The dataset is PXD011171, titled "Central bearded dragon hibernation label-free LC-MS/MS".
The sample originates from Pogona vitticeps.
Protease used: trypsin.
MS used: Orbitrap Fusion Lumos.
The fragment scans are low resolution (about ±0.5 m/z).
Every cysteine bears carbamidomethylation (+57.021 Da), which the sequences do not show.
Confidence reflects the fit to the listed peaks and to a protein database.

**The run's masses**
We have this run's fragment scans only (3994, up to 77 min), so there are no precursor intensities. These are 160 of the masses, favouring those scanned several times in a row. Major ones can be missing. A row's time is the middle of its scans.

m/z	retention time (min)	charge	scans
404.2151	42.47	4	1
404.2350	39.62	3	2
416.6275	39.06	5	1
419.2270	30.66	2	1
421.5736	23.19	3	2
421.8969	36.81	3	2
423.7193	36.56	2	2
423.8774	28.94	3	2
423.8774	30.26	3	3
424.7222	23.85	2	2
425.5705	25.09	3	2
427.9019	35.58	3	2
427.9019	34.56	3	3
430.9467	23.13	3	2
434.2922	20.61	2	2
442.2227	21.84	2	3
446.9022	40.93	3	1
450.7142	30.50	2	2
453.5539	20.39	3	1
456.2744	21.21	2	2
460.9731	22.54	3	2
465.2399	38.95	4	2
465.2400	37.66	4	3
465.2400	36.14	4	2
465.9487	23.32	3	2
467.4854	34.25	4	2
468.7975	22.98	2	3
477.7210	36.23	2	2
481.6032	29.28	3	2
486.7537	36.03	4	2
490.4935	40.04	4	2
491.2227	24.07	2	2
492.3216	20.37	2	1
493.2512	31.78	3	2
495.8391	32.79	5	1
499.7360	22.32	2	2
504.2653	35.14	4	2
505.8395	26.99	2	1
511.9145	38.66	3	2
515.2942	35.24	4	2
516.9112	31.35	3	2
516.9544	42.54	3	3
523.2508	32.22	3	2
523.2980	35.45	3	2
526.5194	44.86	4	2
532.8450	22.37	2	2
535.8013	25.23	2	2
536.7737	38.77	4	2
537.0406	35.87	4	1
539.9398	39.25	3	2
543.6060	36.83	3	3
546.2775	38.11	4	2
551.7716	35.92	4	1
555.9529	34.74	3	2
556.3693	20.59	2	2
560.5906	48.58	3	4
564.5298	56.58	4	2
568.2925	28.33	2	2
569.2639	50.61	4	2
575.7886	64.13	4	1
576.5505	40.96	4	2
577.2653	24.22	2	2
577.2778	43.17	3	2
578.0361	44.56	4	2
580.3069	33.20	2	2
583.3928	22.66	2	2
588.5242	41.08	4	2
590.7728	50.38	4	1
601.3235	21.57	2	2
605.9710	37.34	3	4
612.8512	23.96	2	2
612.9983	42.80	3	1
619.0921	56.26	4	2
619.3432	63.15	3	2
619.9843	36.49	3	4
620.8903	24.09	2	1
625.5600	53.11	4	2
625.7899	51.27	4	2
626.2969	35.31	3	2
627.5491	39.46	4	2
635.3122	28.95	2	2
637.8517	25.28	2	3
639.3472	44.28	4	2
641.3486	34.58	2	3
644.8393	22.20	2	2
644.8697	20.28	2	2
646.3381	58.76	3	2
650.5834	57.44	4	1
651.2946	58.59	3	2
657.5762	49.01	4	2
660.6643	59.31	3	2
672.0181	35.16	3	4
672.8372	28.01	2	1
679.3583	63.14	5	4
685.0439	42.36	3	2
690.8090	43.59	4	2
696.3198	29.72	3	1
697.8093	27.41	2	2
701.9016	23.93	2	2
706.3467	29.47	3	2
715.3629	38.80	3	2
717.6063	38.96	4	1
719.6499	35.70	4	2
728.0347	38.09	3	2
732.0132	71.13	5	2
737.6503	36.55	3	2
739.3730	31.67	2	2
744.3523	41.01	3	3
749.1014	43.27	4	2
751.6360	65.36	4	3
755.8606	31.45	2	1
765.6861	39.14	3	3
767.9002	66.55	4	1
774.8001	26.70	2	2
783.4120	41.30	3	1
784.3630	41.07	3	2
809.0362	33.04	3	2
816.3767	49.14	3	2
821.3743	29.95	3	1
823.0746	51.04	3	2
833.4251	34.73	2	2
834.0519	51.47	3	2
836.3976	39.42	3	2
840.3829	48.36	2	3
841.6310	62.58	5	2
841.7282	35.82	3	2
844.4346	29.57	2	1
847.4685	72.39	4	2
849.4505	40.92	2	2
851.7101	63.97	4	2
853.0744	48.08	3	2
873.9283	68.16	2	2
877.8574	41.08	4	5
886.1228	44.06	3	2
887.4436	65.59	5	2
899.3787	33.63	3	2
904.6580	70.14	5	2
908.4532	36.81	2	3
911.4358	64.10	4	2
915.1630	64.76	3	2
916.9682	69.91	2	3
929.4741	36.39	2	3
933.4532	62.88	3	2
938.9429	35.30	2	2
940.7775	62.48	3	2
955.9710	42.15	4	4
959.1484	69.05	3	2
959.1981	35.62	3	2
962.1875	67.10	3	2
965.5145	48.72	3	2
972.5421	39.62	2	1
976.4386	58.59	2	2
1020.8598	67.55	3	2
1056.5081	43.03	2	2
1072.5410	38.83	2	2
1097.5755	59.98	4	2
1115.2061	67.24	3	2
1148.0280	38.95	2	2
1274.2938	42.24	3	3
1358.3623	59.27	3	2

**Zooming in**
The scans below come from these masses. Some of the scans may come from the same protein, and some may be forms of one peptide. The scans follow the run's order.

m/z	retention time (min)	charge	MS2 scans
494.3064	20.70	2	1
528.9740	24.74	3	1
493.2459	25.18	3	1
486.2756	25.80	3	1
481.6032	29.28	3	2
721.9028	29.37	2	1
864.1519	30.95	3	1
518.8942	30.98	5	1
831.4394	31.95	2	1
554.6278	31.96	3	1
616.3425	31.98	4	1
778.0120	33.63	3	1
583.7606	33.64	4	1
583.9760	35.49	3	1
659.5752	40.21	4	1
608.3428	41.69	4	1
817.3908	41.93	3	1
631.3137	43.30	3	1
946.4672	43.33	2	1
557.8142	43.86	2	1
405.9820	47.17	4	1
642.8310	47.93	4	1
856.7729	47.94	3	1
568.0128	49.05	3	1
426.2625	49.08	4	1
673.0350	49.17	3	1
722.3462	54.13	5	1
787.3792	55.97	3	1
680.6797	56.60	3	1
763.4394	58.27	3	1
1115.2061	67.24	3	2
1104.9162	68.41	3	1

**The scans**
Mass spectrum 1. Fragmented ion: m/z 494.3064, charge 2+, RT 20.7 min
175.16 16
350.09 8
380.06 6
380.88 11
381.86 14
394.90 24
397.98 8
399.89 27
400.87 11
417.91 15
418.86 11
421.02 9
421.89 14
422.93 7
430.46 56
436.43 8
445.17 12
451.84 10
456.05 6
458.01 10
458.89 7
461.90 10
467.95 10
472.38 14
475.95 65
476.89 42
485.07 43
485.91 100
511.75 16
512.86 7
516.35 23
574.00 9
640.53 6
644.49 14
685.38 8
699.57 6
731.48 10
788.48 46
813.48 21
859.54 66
Matched peaks: -
Proposed sequence: not identified

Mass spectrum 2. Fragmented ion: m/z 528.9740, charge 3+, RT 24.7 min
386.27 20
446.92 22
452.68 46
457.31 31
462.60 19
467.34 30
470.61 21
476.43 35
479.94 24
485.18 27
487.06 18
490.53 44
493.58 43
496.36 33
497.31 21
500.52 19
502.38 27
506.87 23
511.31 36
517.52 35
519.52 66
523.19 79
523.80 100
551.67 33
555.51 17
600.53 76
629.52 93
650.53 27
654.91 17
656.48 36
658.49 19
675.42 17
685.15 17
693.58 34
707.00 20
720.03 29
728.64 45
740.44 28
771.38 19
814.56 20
Matched peaks: y5 = 457.31, y7 +AK = 656.48, y9 +SA = 814.56, y14²⁺ = 629.52, y15²⁺ +K = 693.58, b8 = 771.38, b8²⁺ = 386.27, b15-H2O²⁺ = 675.42, b16²⁺ or y16-H2O²⁺ = 720.03, p-H2O³⁺ = 523.19
Proposed sequence: KAKPSASTSAAKPAAAK (firm)
Source protein: Microtubule-associated protein (LOC110082539, A0ABM5GME4)

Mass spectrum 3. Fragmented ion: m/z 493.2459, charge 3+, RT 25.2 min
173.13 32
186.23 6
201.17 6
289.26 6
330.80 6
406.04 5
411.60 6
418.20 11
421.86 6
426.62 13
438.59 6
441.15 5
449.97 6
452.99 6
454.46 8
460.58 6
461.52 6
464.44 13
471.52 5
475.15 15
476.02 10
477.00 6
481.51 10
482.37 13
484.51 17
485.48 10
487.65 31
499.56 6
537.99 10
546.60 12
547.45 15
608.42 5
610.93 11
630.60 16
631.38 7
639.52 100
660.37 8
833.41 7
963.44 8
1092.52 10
Matched peaks: y2 +NR = 289.26, y3 +E = 418.20, y5 +NK = 660.37, y5²⁺ = 330.80, y7²⁺ +SE = 438.59, y8 +S = 963.44, y8²⁺ = 482.37, y9 +E = 1092.52, y9²⁺ = 546.60, y10²⁺ +K = 610.93, y11²⁺ +G = 639.52, y11³⁺ = 426.62, y12³⁺ +L = 464.44, b2 +SL = 201.17, y9-H2O²⁺ = 537.99, y11-H2O²⁺ = 630.60, a2 = 173.13, p-H2O³⁺ = 487.65
Proposed sequence: SLGKESSENKENR (firm)
Source protein: Ubiquitin-associated protein 2 isoform X2 (UBAP2, A0ABM5FUQ0)

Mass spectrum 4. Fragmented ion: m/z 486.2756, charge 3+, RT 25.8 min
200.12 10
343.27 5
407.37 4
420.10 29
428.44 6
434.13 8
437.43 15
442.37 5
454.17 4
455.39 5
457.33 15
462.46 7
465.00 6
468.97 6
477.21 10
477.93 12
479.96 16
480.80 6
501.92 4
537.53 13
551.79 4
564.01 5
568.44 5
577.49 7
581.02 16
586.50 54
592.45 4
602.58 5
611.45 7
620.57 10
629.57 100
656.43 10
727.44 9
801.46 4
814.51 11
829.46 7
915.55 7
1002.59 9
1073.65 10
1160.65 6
Relative to scan 2, this peptide measures about 128.10 Da lighter. Recurring here: that scan's y5, y7, y9 and y14²⁺.
Matched peaks: y5 = 457.33, y7 +AK = 656.43, y8 +A = 727.44, y9 +S = 814.51, y10 +T = 915.55, y11 +S = 1002.59, y11²⁺ = 501.92, y12 +A = 1073.65, y12²⁺ = 537.53, y13 +S = 1160.65, y13²⁺ = 581.02, y14²⁺ +P = 629.57, y14³⁺ = 420.10, b2 +AK = 200.12, b5 +PSA = 455.39, b9 = 801.46, y4-NH3 = 343.27, y6-NH3 = 568.44, b14-H2O²⁺ = 611.45, b14²⁺ or y14-H2O²⁺ = 620.57
Proposed sequence: AKPSASTSAAKPAAAK (firm)
Source protein: Microtubule-associated protein (LOC110082539, A0ABM5GME4)

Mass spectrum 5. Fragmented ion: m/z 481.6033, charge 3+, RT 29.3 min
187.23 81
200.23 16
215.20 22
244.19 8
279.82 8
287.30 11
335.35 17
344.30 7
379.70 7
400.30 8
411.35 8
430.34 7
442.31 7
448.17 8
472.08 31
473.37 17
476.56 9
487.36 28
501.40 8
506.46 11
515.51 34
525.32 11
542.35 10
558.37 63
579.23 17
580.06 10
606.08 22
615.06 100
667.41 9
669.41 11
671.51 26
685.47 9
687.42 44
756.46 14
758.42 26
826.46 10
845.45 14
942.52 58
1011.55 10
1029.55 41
Matched peaks: y2 +PK = 244.19, y3 +R = 400.30, y4 +S = 487.36, y5 +A = 558.37, y5²⁺ = 279.82, y6 +E = 687.42, y6²⁺ = 344.30, y7 +A = 758.42, y7²⁺ = 379.70, y8 +S = 845.45, y9 +P = 942.52, y9²⁺ = 472.08, y10 +S = 1029.55, y10²⁺ = 515.51, y11²⁺ +K = 579.23, y12²⁺ +A = 615.06, y13²⁺ +L = 671.51, y13³⁺ = 448.17, b2 +TL = 215.20, b5 +AKS = 501.40, b7 +PS = 685.47, b8 +A = 756.46, y6-H2O = 669.41, y10-H2O = 1011.55, y10-H2O²⁺ = 506.46, y12-H2O²⁺ = 606.08, b7-H2O = 667.41, a2 = 187.23, a5 = 473.37
Proposed sequence: TLAKSPSAEASRPK (firm)
Source protein: Microtubule-associated protein (LOC110082539, A0ABM5GME4)

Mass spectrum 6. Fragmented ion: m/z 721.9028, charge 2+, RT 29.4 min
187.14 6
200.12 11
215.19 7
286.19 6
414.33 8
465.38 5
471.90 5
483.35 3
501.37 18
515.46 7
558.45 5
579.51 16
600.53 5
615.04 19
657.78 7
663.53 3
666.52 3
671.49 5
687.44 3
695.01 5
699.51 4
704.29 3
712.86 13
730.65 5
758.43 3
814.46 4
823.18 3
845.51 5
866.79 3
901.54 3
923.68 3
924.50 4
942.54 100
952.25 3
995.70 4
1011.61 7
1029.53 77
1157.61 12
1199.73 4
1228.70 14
Same neutral mass as scan 5, at another charge and at about the same time. The peaks in common include that scan's y8, y9, y9²⁺, y10, y10²⁺, y11²⁺, y12²⁺ and y13²⁺.
Matched peaks: y5 = 558.45, y6 +E = 687.44, y7 +A = 758.43, y8 +S = 845.51, y9 +P = 942.54, y9²⁺ = 471.90, y10 +S = 1029.53, y10²⁺ = 515.46, y11 +K = 1157.61, y11²⁺ = 579.51, y12 +A = 1228.70, y12²⁺ = 615.04, y13²⁺ +L = 671.49, b2 +TL = 215.19, b3 +A = 286.19, b4 +K = 414.33, b5 +S = 501.37, b12 = 1199.73, y9-H2O = 924.50, y10-H2O = 1011.61, b5-H2O = 483.35, a2 = 187.14, p-H2O²⁺ = 712.86
Proposed sequence: TLAKSPSAEASRPK (firm)
Source protein: Microtubule-associated protein (LOC110082539, A0ABM5GME4)

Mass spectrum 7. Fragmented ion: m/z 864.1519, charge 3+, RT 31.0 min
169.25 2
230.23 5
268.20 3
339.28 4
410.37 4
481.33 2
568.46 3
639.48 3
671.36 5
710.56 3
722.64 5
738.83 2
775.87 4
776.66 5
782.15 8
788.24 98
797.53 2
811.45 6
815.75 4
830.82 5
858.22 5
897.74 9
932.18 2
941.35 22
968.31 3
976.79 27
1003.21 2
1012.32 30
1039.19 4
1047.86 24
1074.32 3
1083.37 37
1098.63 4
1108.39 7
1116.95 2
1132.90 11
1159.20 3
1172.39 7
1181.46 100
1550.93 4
Matched peaks: y6 = 671.36, y11 = 1098.63, y15 = 1550.93, y15²⁺ = 775.87, y16²⁺ +A = 811.45, y18²⁺ +AT = 897.74, y19²⁺ +S = 941.35, y20²⁺ +A = 976.79, y21²⁺ +A = 1012.32, y22²⁺ +A = 1047.86, y23²⁺ +A = 1083.37, y23³⁺ = 722.64, y24²⁺ +V = 1132.90, y25²⁺ +P = 1181.46, y25³⁺ = 788.24, b2 +TK = 230.23, b6 = 568.46, b7 +A = 639.48, b8 +A = 710.56, b9 +S = 797.53, y19-H2O²⁺ = 932.18, y21-H2O²⁺ = 1003.21, y23-H2O²⁺ = 1074.32, y25-H2O²⁺ = 1172.39, p-H2O³⁺ = 858.22
Proposed sequence: TKPVAAAASATAPAKRPASATPGQNKK (firm)
Source protein: Microtubule-associated protein (LOC110082539, A0ABM5GME4)

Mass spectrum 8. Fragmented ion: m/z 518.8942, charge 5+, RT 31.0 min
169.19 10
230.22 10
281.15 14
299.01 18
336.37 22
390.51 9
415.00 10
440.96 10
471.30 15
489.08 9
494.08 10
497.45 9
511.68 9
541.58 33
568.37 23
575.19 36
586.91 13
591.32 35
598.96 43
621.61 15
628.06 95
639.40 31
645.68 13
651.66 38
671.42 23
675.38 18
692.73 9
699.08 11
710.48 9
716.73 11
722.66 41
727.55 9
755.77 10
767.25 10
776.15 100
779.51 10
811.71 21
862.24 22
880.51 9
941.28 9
Same neutral mass as scan 7, at another charge and at about the same time. Shared peaks include scan 7's b6, b7, b8, y6, y15²⁺, y16²⁺, y19²⁺ and y23³⁺.
Matched peaks: y6 = 671.42, y6²⁺ = 336.37, y14²⁺ = 727.55, y15²⁺ +P = 776.15, y16²⁺ +A = 811.71, y16³⁺ = 541.58, y17²⁺ +T = 862.24, y17³⁺ = 575.19, y18³⁺ +A = 598.96, y19²⁺ +S = 941.28, y20³⁺ +A = 651.66, y21³⁺ +A = 675.38, y22³⁺ +A = 699.08, y23³⁺ +A = 722.66, y24³⁺ +V = 755.77, b2 +TK = 230.22, b5 +PVA = 497.45, b6 +A = 568.37, b7 +A = 639.40, b8 +A = 710.48, b9-H2O = 779.51, y19³⁺ or y12²⁺ = 628.06
Proposed sequence: TKPVAAAASATAPAKRPASATPGQNKK (firm)
Source protein: Microtubule-associated protein (LOC110082539, A0ABM5GME4)

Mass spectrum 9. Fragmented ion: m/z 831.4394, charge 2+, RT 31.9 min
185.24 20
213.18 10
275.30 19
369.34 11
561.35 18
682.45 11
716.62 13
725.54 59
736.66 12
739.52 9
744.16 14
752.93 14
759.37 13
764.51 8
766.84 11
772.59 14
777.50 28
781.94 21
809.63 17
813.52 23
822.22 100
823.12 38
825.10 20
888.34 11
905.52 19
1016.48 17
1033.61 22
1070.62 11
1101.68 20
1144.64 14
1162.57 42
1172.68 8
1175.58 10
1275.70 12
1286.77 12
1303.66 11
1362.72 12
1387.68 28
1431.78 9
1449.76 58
Matched peaks: y2 +KK = 275.30, y5 +GND = 561.35, y7 +TD = 777.50, y8 +K = 905.52, y9 +Q = 1033.61, y10 +E = 1162.57, y11 +I = 1275.70, y12 +S = 1362.72, y13 +S = 1449.76, y13²⁺ = 725.54, y14²⁺ +I = 781.94, b2 +VI = 213.18, b10 = 1101.68, b13 +GND = 1387.68, y7-H2O = 759.37, y9-NH3 = 1016.48, y10-H2O = 1144.64, y13-H2O = 1431.78, y13-H2O²⁺ = 716.62, b4-H2O = 369.34, b7-H2O = 739.52, a2 = 185.24, p-H2O²⁺ = 822.22
Proposed sequence: VISSIEQKTDGNDKK (firm)
Source protein: 14-3-3 protein theta (YWHAQ, A0ABM5GIT4)

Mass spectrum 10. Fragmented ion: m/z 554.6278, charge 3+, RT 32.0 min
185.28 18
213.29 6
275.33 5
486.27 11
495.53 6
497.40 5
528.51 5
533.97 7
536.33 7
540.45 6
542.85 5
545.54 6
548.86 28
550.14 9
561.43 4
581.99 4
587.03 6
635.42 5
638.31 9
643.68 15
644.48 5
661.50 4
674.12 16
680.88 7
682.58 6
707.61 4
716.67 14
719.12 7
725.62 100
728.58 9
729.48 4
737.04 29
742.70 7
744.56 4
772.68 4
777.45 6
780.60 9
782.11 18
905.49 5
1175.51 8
Same neutral mass as scan 9, at another charge and at about the same time. The peaks in common include scan 9's b2, y2, y5, y7, y8, y13²⁺ and y14²⁺.
Matched peaks: y2 +KK = 275.33, y5 +GND = 561.43, y7 +TD = 777.45, y8 +K = 905.49, y10²⁺ +EQ = 581.99, y11²⁺ +I = 638.31, y13²⁺ +SS = 725.62, y14²⁺ +I = 782.11, b2 +VI = 213.29, y4-H2O = 486.27, a2 = 185.28, y13-H2O²⁺ or y13-NH3²⁺ = 716.67, p-H2O³⁺ = 548.86
Proposed sequence: VISSIEQKTDGNDKK (firm)
Source protein: 14-3-3 protein theta (YWHAQ, A0ABM5GIT4)

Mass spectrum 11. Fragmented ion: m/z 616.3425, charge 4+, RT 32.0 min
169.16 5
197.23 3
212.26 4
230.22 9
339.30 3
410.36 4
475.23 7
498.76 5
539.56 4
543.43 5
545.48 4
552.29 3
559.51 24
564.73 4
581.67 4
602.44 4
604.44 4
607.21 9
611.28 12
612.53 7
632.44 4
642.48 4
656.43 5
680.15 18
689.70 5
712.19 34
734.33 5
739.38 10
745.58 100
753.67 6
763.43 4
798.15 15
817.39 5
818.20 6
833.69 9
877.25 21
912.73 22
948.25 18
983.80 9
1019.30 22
Compared with scan 7, the neutral mass is about 128.09 Da lighter. Recurring here: scan 7's b2. Shifted by that mass, divided by the ion's charge: scan 7's y6 to 543.43 (y5 here), y15²⁺ to 712.19 (y14²⁺ here), y18²⁺ to 833.69 (y17²⁺ here), y19²⁺ to 877.25 (y18²⁺ here), y20²⁺ to 912.73 (y19²⁺ here).
Matched peaks: y5 = 543.43, y14²⁺ = 712.19, y16²⁺ +TA = 798.15, y17²⁺ +A = 833.69, y18²⁺ +S = 877.25, y19²⁺ +A = 912.73, y20²⁺ +A = 948.25, y21²⁺ +A = 983.80, y22²⁺ +A = 1019.30, y22³⁺ = 680.15, b2 +TK = 230.22, b20³⁺ = 607.21, b2-H2O = 212.26
Proposed sequence: TKPVAAAASATAPAKRPASATPGQNK (firm)
Source protein: Microtubule-associated protein (LOC110082539, A0ABM5GME4)

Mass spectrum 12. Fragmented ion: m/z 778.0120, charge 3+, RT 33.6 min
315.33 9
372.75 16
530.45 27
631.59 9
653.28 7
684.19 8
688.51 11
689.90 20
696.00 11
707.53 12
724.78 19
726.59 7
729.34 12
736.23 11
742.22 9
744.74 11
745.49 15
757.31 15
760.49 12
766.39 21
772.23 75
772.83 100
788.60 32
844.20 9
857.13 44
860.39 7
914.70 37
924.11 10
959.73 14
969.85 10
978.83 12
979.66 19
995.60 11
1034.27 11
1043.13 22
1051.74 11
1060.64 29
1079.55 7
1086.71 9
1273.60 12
Matched peaks: y5²⁺ = 315.33, y6²⁺ +D = 372.75, y9²⁺ +AED = 530.45, y11²⁺ +SD = 631.59, y12²⁺ +N = 688.51, y14²⁺ +SL = 788.60, y15²⁺ +H = 857.13, y16²⁺ +D = 914.70, y17³⁺ +E = 653.28, y18²⁺ +Q = 1043.13, y18³⁺ = 696.00, y19²⁺ +S = 1086.71, y19³⁺ = 724.78, b6 = 757.31, b11 = 1273.60, b19²⁺ = 1079.55, y6-H2O = 726.59, y18-H2O²⁺ = 1034.27, y6 or y13²⁺ = 744.74, b7 or b15-NH3²⁺ = 844.20, p-H2O³⁺ = 772.23
Proposed sequence: CSQEDHSLNSDAEDDRKIGR (firm)
Source protein: LIM and cysteine-rich domains protein 1 isoform X1 (LMCD1, A0A6J0TF00)

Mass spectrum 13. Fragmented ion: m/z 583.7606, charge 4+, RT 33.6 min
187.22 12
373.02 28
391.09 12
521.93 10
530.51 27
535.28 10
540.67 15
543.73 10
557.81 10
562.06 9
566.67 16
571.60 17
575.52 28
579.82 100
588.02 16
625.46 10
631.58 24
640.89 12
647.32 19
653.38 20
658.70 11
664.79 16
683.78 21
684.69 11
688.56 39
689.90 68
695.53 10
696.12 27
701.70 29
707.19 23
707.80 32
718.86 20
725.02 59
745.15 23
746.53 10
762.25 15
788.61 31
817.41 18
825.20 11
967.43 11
The same neutral mass as scan 12, in a different charge state and at about the same time. The peaks in common include that scan's y6²⁺, y9²⁺, y11²⁺, y12²⁺, y14²⁺ and y19³⁺.
Matched peaks: y6²⁺ = 373.02, y9²⁺ +AED = 530.51, y10²⁺ +D = 588.02, y11²⁺ +S = 631.58, y12²⁺ +N = 688.56, y13²⁺ +L = 745.15, y14²⁺ +S = 788.61, y19³⁺ = 725.02, b10²⁺ = 579.82
Proposed sequence: CSQEDHSLNSDAEDDRKIGR (firm)
Source protein: LIM and cysteine-rich domains protein 1 isoform X1 (LMCD1, A0A6J0TF00)

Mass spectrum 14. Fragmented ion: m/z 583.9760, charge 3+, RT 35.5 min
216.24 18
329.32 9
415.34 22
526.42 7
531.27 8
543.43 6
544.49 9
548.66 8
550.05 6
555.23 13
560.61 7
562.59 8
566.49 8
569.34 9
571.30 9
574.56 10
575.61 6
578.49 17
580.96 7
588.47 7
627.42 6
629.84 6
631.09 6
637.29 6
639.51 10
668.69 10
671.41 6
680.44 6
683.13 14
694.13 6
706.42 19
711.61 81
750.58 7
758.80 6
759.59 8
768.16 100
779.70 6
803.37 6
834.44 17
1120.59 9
Matched peaks: y5 = 415.34, y6 +Q = 543.43, y7 +Y = 706.42, y8 +K = 834.44, y10²⁺ +NI = 531.27, y12²⁺ +TD = 639.51, y13²⁺ +S = 683.13, y14²⁺ +G = 711.61, y15²⁺ +I = 768.16, y16³⁺ +K = 555.23, b2 +SK = 216.24, b3 +I = 329.32, b8 = 803.37, b12²⁺ = 668.69, y6-NH3 = 526.42, b7-H2O = 671.41
Proposed sequence: SKIGSTDNIKYQPGGGK (firm)
Source protein: Microtubule-associated protein (LOC110082539, A0ABM5GME4)

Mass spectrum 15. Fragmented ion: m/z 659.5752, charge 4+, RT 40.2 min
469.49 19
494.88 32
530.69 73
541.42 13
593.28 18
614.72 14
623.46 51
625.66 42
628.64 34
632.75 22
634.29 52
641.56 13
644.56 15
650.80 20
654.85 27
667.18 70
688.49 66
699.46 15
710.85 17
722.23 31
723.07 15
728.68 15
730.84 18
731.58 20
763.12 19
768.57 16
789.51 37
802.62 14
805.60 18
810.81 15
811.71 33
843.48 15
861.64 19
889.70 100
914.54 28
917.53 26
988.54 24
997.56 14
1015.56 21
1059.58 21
Matched peaks: y6 = 688.49, y7 +T = 789.51, y8 +Q = 917.53, y9 +A = 988.54, y9²⁺ = 494.88, y10 +A = 1059.58, y11²⁺ +W = 623.46, y12²⁺ +S = 667.18, y13²⁺ +Q = 730.84, y14²⁺ +C = 810.81, y15²⁺ +T = 861.64, b5 = 469.49, b7 +TE = 699.46, b9 +SG = 843.48, b10 +A = 914.54, b11 +T = 1015.56, b8-H2O = 768.57, b11-H2O = 997.56
Proposed sequence: GKIAVTESGATCQSWAAQTPHAHAR (firm)
Source protein: Plasminogen (LOC110087374, A0ABM5FZ67)

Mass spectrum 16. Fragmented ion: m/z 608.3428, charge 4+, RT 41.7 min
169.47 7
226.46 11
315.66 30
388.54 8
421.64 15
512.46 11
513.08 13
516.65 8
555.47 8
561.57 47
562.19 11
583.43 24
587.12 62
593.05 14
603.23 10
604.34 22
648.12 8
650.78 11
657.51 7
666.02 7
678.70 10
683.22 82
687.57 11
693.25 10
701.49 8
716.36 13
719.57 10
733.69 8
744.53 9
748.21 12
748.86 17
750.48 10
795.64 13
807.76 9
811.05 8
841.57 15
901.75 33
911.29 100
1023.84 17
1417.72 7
Matched peaks: y5²⁺ = 315.66, y6 +D = 744.53, y7 +P = 841.57, y7²⁺ = 421.64, y17²⁺ = 911.29, y18³⁺ +K = 650.78, y19²⁺ +P = 1023.84, y21³⁺ +PV = 748.21, b14²⁺ = 716.36, b16²⁺ +SA = 795.64, b18²⁺ +PD = 901.75
Proposed sequence: TSPVPKPSRPPTSVSAPDLKNVR (firm)
Source protein: Microtubule-associated protein (LOC110082539, A0ABM5GME4)

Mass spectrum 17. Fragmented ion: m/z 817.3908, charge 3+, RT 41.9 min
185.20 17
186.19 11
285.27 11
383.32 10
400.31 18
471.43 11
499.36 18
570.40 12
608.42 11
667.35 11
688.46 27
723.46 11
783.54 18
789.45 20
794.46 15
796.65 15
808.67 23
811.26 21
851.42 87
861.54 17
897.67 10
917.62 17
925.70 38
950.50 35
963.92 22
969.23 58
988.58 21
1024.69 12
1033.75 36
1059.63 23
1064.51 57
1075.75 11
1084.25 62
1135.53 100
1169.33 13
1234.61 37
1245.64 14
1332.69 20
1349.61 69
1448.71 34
Compared with scan 15, the neutral mass is about 185.12 Da lighter. Shared peaks include that scan's y6, y7, y8, y9, y10, y14²⁺ and y15²⁺.
Matched peaks: y3 +HAR = 383.32, y6 +PHA = 688.46, y7 +T = 789.45, y8 +Q = 917.62, y9 +A = 988.58, y10 +A = 1059.63, y11 +W = 1245.64, y12 +S = 1332.69, y14²⁺ +CQ = 811.26, y15²⁺ +T = 861.54, y17²⁺ +GA = 925.70, y18²⁺ +S = 969.23, y19²⁺ +E = 1033.75, y20²⁺ +T = 1084.25, y22²⁺ +AV = 1169.33, b2 +IA = 185.20, y19-H2O²⁺ = 1024.69
Proposed sequence: IAVTESGATCQSWAAQTPHAHAR (firm)
Source protein: Plasminogen (LOC110087374, A0ABM5FZ67)

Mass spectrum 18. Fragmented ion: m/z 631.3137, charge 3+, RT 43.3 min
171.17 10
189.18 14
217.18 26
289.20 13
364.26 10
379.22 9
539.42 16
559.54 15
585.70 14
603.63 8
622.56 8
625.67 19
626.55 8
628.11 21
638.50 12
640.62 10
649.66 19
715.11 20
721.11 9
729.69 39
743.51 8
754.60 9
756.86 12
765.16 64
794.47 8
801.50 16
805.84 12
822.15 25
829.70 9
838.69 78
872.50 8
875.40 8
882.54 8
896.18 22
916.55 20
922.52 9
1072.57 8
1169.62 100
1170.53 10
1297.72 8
Matched peaks: y4 = 539.42, y5 +V = 638.50, y6 +Y = 801.50, y7 +D = 916.55, y9 +GV = 1072.57, y10 +P = 1169.62, y10²⁺ = 585.70, y11 +K = 1297.72, y11²⁺ = 649.66, y12²⁺ +C = 729.69, y13²⁺ +A = 765.16, y14²⁺ +F = 838.69, y14³⁺ = 559.54, y15²⁺ +D = 896.18, b2 +TD = 217.18, b3 +F = 364.26, b11²⁺ = 628.11, y11-H2O²⁺ = 640.62, y14-H2O²⁺ = 829.70, a2 = 189.18, p-H2O³⁺ = 625.67, y10 M+1 = 1170.53
Proposed sequence: TDFACKPGVDYVYKTK (firm)
Source protein: a variant or close relative of Complement C3 (C3, A0ABM5FQH8)

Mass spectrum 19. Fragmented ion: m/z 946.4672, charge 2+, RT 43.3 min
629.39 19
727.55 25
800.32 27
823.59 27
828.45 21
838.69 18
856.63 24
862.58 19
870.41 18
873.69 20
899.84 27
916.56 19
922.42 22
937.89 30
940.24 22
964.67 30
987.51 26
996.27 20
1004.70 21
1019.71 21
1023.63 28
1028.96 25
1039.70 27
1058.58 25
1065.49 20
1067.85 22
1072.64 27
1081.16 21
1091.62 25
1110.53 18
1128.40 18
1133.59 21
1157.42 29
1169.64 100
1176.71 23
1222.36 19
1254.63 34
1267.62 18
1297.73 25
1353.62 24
The same neutral mass as scan 18, at another charge and at about the same time. Shared peaks include that scan's y7, y9, y10, y11 and y14²⁺.
Matched peaks: y7 = 916.56, y9 +GV = 1072.64, y10 +P = 1169.64, y11 +K = 1297.73, y14²⁺ +FAC = 838.69, b10 = 1091.62, b11 +Y = 1254.63, b12 +V = 1353.62, p-H2O²⁺ = 937.89
Proposed sequence: TDFACKPGVDYVYKTK (firm)
Source protein: a variant or close relative of Complement C3 (C3, A0ABM5FQH8)

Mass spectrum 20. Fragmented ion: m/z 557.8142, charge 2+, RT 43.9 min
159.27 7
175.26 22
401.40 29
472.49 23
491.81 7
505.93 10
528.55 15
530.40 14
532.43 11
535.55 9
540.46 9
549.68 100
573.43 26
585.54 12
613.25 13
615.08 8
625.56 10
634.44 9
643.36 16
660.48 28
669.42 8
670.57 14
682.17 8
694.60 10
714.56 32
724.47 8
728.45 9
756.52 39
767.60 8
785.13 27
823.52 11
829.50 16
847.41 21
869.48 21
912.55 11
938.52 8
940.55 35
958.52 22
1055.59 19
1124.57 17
Matched peaks: y1 +R = 175.26, y4 +ILA = 472.49, y5 +L = 585.54, y6 +E = 714.56, y7 +D = 829.50, y8 +E = 958.52, b3 +RED = 401.40, b4 +E = 530.40, b5 +L = 643.36, b6 +I = 756.52, b7 +L = 869.48, b8 +A = 940.55
Proposed sequence: REDELILAR (firm)
Source protein: Complement C3 (C3, A0ABM5FQH8)

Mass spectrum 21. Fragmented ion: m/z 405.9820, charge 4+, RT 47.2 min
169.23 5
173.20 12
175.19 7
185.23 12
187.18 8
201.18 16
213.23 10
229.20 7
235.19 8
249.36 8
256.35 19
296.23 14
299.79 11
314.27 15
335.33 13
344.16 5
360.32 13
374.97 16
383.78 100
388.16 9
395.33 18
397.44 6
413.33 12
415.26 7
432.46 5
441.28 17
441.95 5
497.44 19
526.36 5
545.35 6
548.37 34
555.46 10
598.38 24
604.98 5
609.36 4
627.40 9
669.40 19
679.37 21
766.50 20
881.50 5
Matched peaks: y1 +R = 175.19, y3 +GK = 360.32, y4 +H = 497.44, y4²⁺ = 249.36, y5 +T = 598.38, y5²⁺ = 299.79, y6 +A = 669.40, y6²⁺ = 335.33, y7 +P = 766.50, y7²⁺ = 383.78, y7³⁺ = 256.35, y8 +D = 881.50, y8²⁺ = 441.28, y10²⁺ +DL = 555.46, y11²⁺ +V = 604.98, b2 +LV = 213.23, b3 +T = 314.27, b4 +V = 413.33, b6 +VD = 627.40, y7-H2O²⁺ = 374.97, y8-H2O²⁺ = 432.46, b3-H2O = 296.23, b4-H2O = 395.33, b6-H2O = 609.36, a2 = 185.23
Proposed sequence: LVTVVDLDPATHGKR (firm)
Source protein: Complement C3 (C3, A0ABM5FQH8)

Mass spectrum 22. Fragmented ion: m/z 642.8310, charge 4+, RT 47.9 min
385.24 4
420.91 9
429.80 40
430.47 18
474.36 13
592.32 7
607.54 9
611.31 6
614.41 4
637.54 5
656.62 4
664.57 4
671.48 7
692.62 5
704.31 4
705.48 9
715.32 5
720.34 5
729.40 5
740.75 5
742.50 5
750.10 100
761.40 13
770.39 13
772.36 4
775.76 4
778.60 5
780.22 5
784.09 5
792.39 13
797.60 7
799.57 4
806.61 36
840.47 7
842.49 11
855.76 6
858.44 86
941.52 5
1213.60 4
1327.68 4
Matched peaks: y4 = 474.36, y6 +TE = 704.31, y7 +G = 761.40, y8 +P = 858.44, y8²⁺ = 429.80, b6 = 671.48, b7 +V = 770.39, b11 = 1213.60, b11²⁺ = 607.54, b13²⁺ +LG = 692.62, b14²⁺ +D = 750.10, b15²⁺ +I = 806.61, y8-H2O = 840.47, y8-H2O²⁺ = 420.91, b15-H2O²⁺ = 797.60
Proposed sequence: GVQKEEVKAEDLGDIVPGTEPETK (good)
Source protein: Complement C3 (C3, A0ABM5FQH8)

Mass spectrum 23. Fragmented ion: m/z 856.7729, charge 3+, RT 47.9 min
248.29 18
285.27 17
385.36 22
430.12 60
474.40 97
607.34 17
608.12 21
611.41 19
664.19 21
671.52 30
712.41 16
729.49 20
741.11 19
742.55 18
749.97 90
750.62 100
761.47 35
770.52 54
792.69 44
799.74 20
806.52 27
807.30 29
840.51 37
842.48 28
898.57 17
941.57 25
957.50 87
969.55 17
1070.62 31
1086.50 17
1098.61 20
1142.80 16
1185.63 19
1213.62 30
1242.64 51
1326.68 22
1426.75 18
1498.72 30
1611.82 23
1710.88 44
The same neutral mass as scan 22, at another charge and at about the same time. Shared peaks include scan 22's b6, b7, b11, b11²⁺, b14²⁺, b15²⁺, y4 and y7.
Matched peaks: y2 +TK = 248.29, y4 +PE = 474.40, y7 +GTE = 761.47, y9 +VP = 957.50, y10 +I = 1070.62, y11 +D = 1185.63, y12 +G = 1242.64, y21²⁺ = 1142.80, b3 +GVQ = 285.27, b6 +KEE = 671.52, b7 +V = 770.52, b8 +K = 898.57, b9 +A = 969.55, b10 +E = 1098.61, b11 +D = 1213.62, b11²⁺ = 607.34, b12 +L = 1326.68, b12²⁺ = 664.19, b14 +GD = 1498.72, b14²⁺ = 749.97, b15 +I = 1611.82, b15²⁺ = 806.52, b16 +V = 1710.88, b14-H2O²⁺ = 741.11, a9 = 941.57
Proposed sequence: GVQKEEVKAEDLGDIVPGTEPETK (firm)
Source protein: Complement C3 (C3, A0ABM5FQH8)

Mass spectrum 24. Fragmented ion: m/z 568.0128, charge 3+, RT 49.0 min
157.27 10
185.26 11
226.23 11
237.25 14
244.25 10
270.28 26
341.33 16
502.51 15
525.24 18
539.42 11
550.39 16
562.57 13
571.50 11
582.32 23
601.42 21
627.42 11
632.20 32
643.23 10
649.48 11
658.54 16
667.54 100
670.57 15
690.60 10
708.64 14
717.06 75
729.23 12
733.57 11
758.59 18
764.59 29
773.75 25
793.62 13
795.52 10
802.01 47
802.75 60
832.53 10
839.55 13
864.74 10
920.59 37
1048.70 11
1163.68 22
Matched peaks: y4 = 502.51, y5 +V = 601.42, y6 +Y = 764.59, y8 +GV = 920.59, y9 +K = 1048.70, y9²⁺ = 525.24, y10 +D = 1163.68, y10²⁺ = 582.32, y11²⁺ +V = 632.20, y12²⁺ +A = 667.54, y13²⁺ +V = 717.06, y14²⁺ +L = 773.75, y15²⁺ +G = 802.01, b2 +VG = 157.27, b3 +L = 270.28, b4²⁺ +V = 185.26, b6 +AV = 539.42, b9 +DKG = 839.55, y12-H2O²⁺ = 658.54, a4 = 341.33
Proposed sequence: VGLVAVDKGVYVLNKK (firm)
Source protein: Complement C3 (C3, A0ABM5FQH8)

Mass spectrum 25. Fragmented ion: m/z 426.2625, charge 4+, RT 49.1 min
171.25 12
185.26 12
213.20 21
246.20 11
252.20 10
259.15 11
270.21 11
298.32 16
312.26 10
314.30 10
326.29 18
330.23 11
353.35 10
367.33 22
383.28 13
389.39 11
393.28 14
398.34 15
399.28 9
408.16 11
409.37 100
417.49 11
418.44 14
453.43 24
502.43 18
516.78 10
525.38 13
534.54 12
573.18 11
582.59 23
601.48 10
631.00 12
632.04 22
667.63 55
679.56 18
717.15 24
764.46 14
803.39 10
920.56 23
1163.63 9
The same neutral mass as scan 24, at another charge and at about the same time. Shared peaks include scan 24's y5, y6, y8, y10, y10²⁺, y11²⁺, y12²⁺ and y13²⁺.
Matched peaks: y3 +NKK = 389.39, y4 +L = 502.43, y5 +V = 601.48, y6 +Y = 764.46, y8 +GV = 920.56, y10 +DK = 1163.63, y10²⁺ = 582.59, y11²⁺ +V = 632.04, y12²⁺ +A = 667.63, y13²⁺ +V = 717.15, b3 +VGL = 270.21
Proposed sequence: VGLVAVDKGVYVLNKK (firm)
Source protein: Complement C3 (C3, A0ABM5FQH8)

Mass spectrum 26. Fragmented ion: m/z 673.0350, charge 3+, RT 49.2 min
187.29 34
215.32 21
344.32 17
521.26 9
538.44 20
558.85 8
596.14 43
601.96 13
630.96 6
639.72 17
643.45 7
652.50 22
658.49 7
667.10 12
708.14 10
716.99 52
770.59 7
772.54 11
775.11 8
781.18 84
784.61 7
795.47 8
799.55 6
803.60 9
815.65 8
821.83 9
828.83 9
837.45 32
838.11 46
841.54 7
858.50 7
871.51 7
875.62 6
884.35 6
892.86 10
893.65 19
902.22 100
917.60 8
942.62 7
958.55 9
Matched peaks: y7 = 875.62, y9²⁺ +VT = 538.44, y10²⁺ +D = 596.14, y11²⁺ +L = 652.50, y12²⁺ +E = 716.99, y13²⁺ +K = 781.18, y14²⁺ +I = 837.45, y14³⁺ = 558.85, y15²⁺ +E = 902.22, y15³⁺ = 601.96, y16²⁺ +L = 958.55, y16³⁺ = 639.72, b2 +TL = 215.32, b3 +E = 344.32, b8 = 942.62, y7-NH3 = 858.50, y12-H2O²⁺ = 708.14, a2 = 187.29, a7 = 799.55, b9²⁺ or y13³⁺ = 521.26, p-H2O³⁺ = 667.10
Proposed sequence: TLEIKELDVTSQESIRR (firm)
Source protein: Retinol dehydrogenase 8-like (LOC110077992, A0A6J0TIA5)

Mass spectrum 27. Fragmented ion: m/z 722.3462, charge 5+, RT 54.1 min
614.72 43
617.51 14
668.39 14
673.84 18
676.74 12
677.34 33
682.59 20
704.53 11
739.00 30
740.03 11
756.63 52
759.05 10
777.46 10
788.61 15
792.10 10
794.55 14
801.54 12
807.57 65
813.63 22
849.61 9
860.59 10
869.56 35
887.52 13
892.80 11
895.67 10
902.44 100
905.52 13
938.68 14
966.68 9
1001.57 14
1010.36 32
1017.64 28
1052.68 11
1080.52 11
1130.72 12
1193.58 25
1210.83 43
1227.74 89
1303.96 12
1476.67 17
Matched peaks: y6 = 756.63, y8 +NF = 1017.64, y9 +L = 1130.72, y10 +P = 1227.74, y10²⁺ = 614.72, y14²⁺ = 849.61, y17²⁺ +PHS = 1010.36, y21²⁺ = 1210.83, y21³⁺ = 807.57, y22²⁺ +W = 1303.96, y22³⁺ = 869.56, b6 = 617.51, b7 +C = 777.46, b8 +Q = 905.52, b8-H2O = 887.52, y20³⁺ or b21-H2O³⁺ = 788.61
Proposed sequence: TESGLECQPWGSQEPHSHGYIPLNFPEKNLR (firm)
Source protein: Plasminogen (LOC110087374, A0ABM5FZ67)

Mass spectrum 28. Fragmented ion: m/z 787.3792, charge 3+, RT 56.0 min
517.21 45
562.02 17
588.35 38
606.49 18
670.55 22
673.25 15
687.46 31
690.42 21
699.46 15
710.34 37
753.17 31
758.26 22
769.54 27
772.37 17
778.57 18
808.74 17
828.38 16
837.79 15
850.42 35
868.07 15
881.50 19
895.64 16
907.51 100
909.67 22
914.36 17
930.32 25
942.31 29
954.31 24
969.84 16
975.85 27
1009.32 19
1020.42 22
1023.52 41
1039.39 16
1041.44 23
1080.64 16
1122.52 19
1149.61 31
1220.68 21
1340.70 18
Matched peaks: y5 = 517.21, y6 +A = 588.35, y7 +V = 687.46, y8 +Y = 850.42, y9 +G = 907.51, y11 +EL = 1149.61, y12 +A = 1220.68, b7 = 710.34, b9 +PF = 954.31, b10 +S = 1041.44, b12²⁺ +VA = 606.49, b13 +E = 1340.70, b16²⁺ +LGY = 837.79, y17-H2O²⁺ = 881.50, b10-H2O = 1023.52, b11-H2O = 1122.52, b11-H2O²⁺ = 562.02, b16-H2O²⁺ = 828.38
Proposed sequence: SHNQGGEPFSVAELGYVAGTSPR (firm)
Source protein: Microtubule-associated protein (LOC110082539, A0ABM5GME4)

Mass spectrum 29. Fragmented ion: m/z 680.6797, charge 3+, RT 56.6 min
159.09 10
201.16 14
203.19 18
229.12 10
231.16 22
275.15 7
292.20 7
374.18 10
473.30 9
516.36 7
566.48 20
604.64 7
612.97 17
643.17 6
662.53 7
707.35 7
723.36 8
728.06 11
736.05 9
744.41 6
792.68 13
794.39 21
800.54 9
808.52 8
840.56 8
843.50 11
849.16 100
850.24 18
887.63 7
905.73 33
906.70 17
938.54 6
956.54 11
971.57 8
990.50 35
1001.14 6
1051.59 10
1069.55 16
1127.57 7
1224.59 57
Matched peaks: y6 = 794.39, y8 +PV = 990.50, y9 +H = 1127.57, y10 +P = 1224.59, y10²⁺ = 612.97, y11²⁺ +V = 662.53, y12²⁺ +F = 736.05, y13²⁺ +E = 800.54, y14²⁺ +P = 849.16, y14³⁺ = 566.48, y15²⁺ +I = 905.73, b2 +MV = 231.16, b13-H2O²⁺ = 728.06, a2 or y3²⁺ = 203.19
Proposed sequence: MVIPEFVPHPVPEYTER (firm)
Source protein: Reticulon (RTN4, A0ABM5FDJ8)

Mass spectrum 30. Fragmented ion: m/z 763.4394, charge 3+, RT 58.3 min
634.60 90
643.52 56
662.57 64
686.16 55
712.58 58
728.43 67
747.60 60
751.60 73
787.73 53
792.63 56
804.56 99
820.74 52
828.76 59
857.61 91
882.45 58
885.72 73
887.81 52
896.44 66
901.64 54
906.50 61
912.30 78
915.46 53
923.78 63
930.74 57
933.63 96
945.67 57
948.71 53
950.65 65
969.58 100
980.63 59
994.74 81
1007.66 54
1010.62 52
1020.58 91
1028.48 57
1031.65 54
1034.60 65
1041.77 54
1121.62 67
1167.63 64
Matched peaks: y6 = 634.60, y7 +I = 747.60, y8 +G = 804.56, y9 +E = 933.63, y10 +T = 1034.60, y11 +S = 1121.62, b7 = 712.58
Proposed sequence: GKLADKVALVTASTEGIGFAIAR (good)
Source protein: Dehydrogenase/reductase SDR family member 4-like isoform X1 (LOC110087810, A0ABM5EJ52)

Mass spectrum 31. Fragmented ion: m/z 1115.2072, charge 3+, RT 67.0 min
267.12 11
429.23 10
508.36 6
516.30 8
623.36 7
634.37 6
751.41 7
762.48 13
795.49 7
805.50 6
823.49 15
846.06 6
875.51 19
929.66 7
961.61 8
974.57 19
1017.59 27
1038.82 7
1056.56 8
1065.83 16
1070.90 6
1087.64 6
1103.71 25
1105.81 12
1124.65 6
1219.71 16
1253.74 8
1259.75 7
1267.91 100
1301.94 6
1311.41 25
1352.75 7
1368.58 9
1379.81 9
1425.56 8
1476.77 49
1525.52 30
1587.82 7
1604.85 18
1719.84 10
Matched peaks: y5 = 634.37, y6 +Q = 762.48, y7 +I = 875.51, y8 +V = 974.57, y9 +E = 1103.71, y11 +LY = 1379.81, y12 +P = 1476.77, y13 +Q = 1604.85, y14 +D = 1719.84, y18²⁺ = 1065.83, y22²⁺ = 1267.91, y23²⁺ +S = 1311.41, y27²⁺ = 1525.52, b13 = 1368.58, y13-NH3 = 1587.82, y18-H2O²⁺ = 1056.56, a2 = 267.12
Proposed sequence: MYPTDDSPPLPPGQKDQPLYEVIQEAMQR (firm)
Source protein: Glycogen debranching enzyme (AGL, A0A6J0UQ06)

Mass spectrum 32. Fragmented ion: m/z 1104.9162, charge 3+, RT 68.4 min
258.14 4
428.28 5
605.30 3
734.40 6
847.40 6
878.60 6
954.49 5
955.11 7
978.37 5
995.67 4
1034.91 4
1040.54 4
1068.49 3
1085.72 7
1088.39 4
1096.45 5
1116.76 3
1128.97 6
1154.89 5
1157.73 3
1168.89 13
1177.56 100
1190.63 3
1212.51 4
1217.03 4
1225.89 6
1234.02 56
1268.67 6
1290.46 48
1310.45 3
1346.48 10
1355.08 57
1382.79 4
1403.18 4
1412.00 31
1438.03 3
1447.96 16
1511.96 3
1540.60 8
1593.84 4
Matched peaks: y18²⁺ = 978.37, y19²⁺ +L = 1034.91, y21²⁺ +ST = 1128.97, y22²⁺ +P = 1177.56, y23²⁺ +I = 1234.02, y24²⁺ +I = 1290.46, y25²⁺ +E = 1355.08, b6 = 605.30, b7 +E = 734.40, b8 +I = 847.40, y3-NH3 = 428.28, y11-NH3 = 1268.67, y12-NH3 = 1382.79, y22-NH3²⁺ = 1168.89, y25-NH3²⁺ = 1346.48
Proposed sequence: AYGEALEIIPSTLAENAGLNPISTVTELRNR (tentative)
Source protein: T-complex protein 1 subunit delta (CCT4, A0A6J0TJ35), if the peptide is right

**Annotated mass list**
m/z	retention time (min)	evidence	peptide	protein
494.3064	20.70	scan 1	unknown	-
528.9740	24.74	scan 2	KAKPSASTSAAKPAAAK	Microtubule-associated protein (A0ABM5GME4)
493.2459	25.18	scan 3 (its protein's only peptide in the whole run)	SLGKESSENKENR	UBAP2 (rests on one peptide)
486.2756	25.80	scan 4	AKPSASTSAAKPAAAK	Microtubule-associated protein (A0ABM5GME4)
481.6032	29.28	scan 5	TLAKSPSAEASRPK	Microtubule-associated protein (A0ABM5GME4)
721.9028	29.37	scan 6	TLAKSPSAEASRPK	Microtubule-associated protein (A0ABM5GME4)
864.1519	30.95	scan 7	TKPVAAAASATAPAKRPASATPGQNKK	Microtubule-associated protein (A0ABM5GME4)
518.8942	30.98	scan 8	TKPVAAAASATAPAKRPASATPGQNKK	Microtubule-associated protein (A0ABM5GME4)
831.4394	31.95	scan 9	VISSIEQKTDGNDKK	YWHAQ
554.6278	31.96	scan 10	VISSIEQKTDGNDKK	YWHAQ
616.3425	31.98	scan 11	TKPVAAAASATAPAKRPASATPGQNK	Microtubule-associated protein (A0ABM5GME4)
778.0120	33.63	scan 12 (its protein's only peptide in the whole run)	CSQEDHSLNSDAEDDRKIGR	LMCD1 (rests on one peptide)
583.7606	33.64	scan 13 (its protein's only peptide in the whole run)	CSQEDHSLNSDAEDDRKIGR	LMCD1 (rests on one peptide)
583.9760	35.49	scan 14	SKIGSTDNIKYQPGGGK	Microtubule-associated protein (A0ABM5GME4)
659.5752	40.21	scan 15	GKIAVTESGATCQSWAAQTPHAHAR	Plasminogen (A0ABM5FZ67)
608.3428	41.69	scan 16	TSPVPKPSRPPTSVSAPDLKNVR	Microtubule-associated protein (A0ABM5GME4)
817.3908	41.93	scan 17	IAVTESGATCQSWAAQTPHAHAR	Plasminogen (A0ABM5FZ67)
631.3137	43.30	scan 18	TDFACKPGVDYVYKTK	a variant or close relative of Complement C3 (A0ABM5FQH8)
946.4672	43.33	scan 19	TDFACKPGVDYVYKTK	a variant or close relative of Complement C3 (A0ABM5FQH8)
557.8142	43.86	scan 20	REDELILAR	Complement C3 (A0ABM5FQH8)
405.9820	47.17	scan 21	LVTVVDLDPATHGKR	Complement C3 (A0ABM5FQH8)
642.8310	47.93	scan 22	GVQKEEVKAEDLGDIVPGTEPETK	Complement C3 (A0ABM5FQH8)
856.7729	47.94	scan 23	GVQKEEVKAEDLGDIVPGTEPETK	Complement C3 (A0ABM5FQH8)
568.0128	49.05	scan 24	VGLVAVDKGVYVLNKK	Complement C3 (A0ABM5FQH8)
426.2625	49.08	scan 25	VGLVAVDKGVYVLNKK	Complement C3 (A0ABM5FQH8)
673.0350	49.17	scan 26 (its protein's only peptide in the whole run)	TLEIKELDVTSQESIRR	Retinol dehydrogenase 8-like (A0A6J0TIA5) (rests on one peptide)
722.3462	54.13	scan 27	TESGLECQPWGSQEPHSHGYIPLNFPEKNLR	Plasminogen (A0ABM5FZ67)
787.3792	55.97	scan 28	SHNQGGEPFSVAELGYVAGTSPR	Microtubule-associated protein (A0ABM5GME4)
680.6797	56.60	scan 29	MVIPEFVPHPVPEYTER	RTN4
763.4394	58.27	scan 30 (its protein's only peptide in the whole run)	GKLADKVALVTASTEGIGFAIAR	Dehydrogenase/reductase SDR family member 4-like isoform X1 (A0ABM5EJ52) (rests on one peptide)
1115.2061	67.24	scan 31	MYPTDDSPPLPPGQKDQPLYEVIQEAMQR	AGL
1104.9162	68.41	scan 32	AYGEALEIIPSTLAENAGLNPISTVTELRNR (uncertain)	CCT4, if the peptide is right

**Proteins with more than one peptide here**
- Scans 2, 4, 5, 6, 7, 8, 11, 14, 16 and 28: 8 peptides of Microtubule-associated protein (LOC110082539, A0ABM5GME4). These scans cover residues 672-694, 2057-2100, 2209-2222 and 2277-2316 of its 2535 residues.
- Scans 15, 17 and 27: 3 peptides of Plasminogen (LOC110087374, A0ABM5FZ67). These scans cover residues 200-230 and 285-309 of its 812 residues.
- Scans 18, 19, 20, 21, 22, 23, 24 and 25: 5 peptides of Complement C3 (C3, A0ABM5FQH8) or of its close relatives.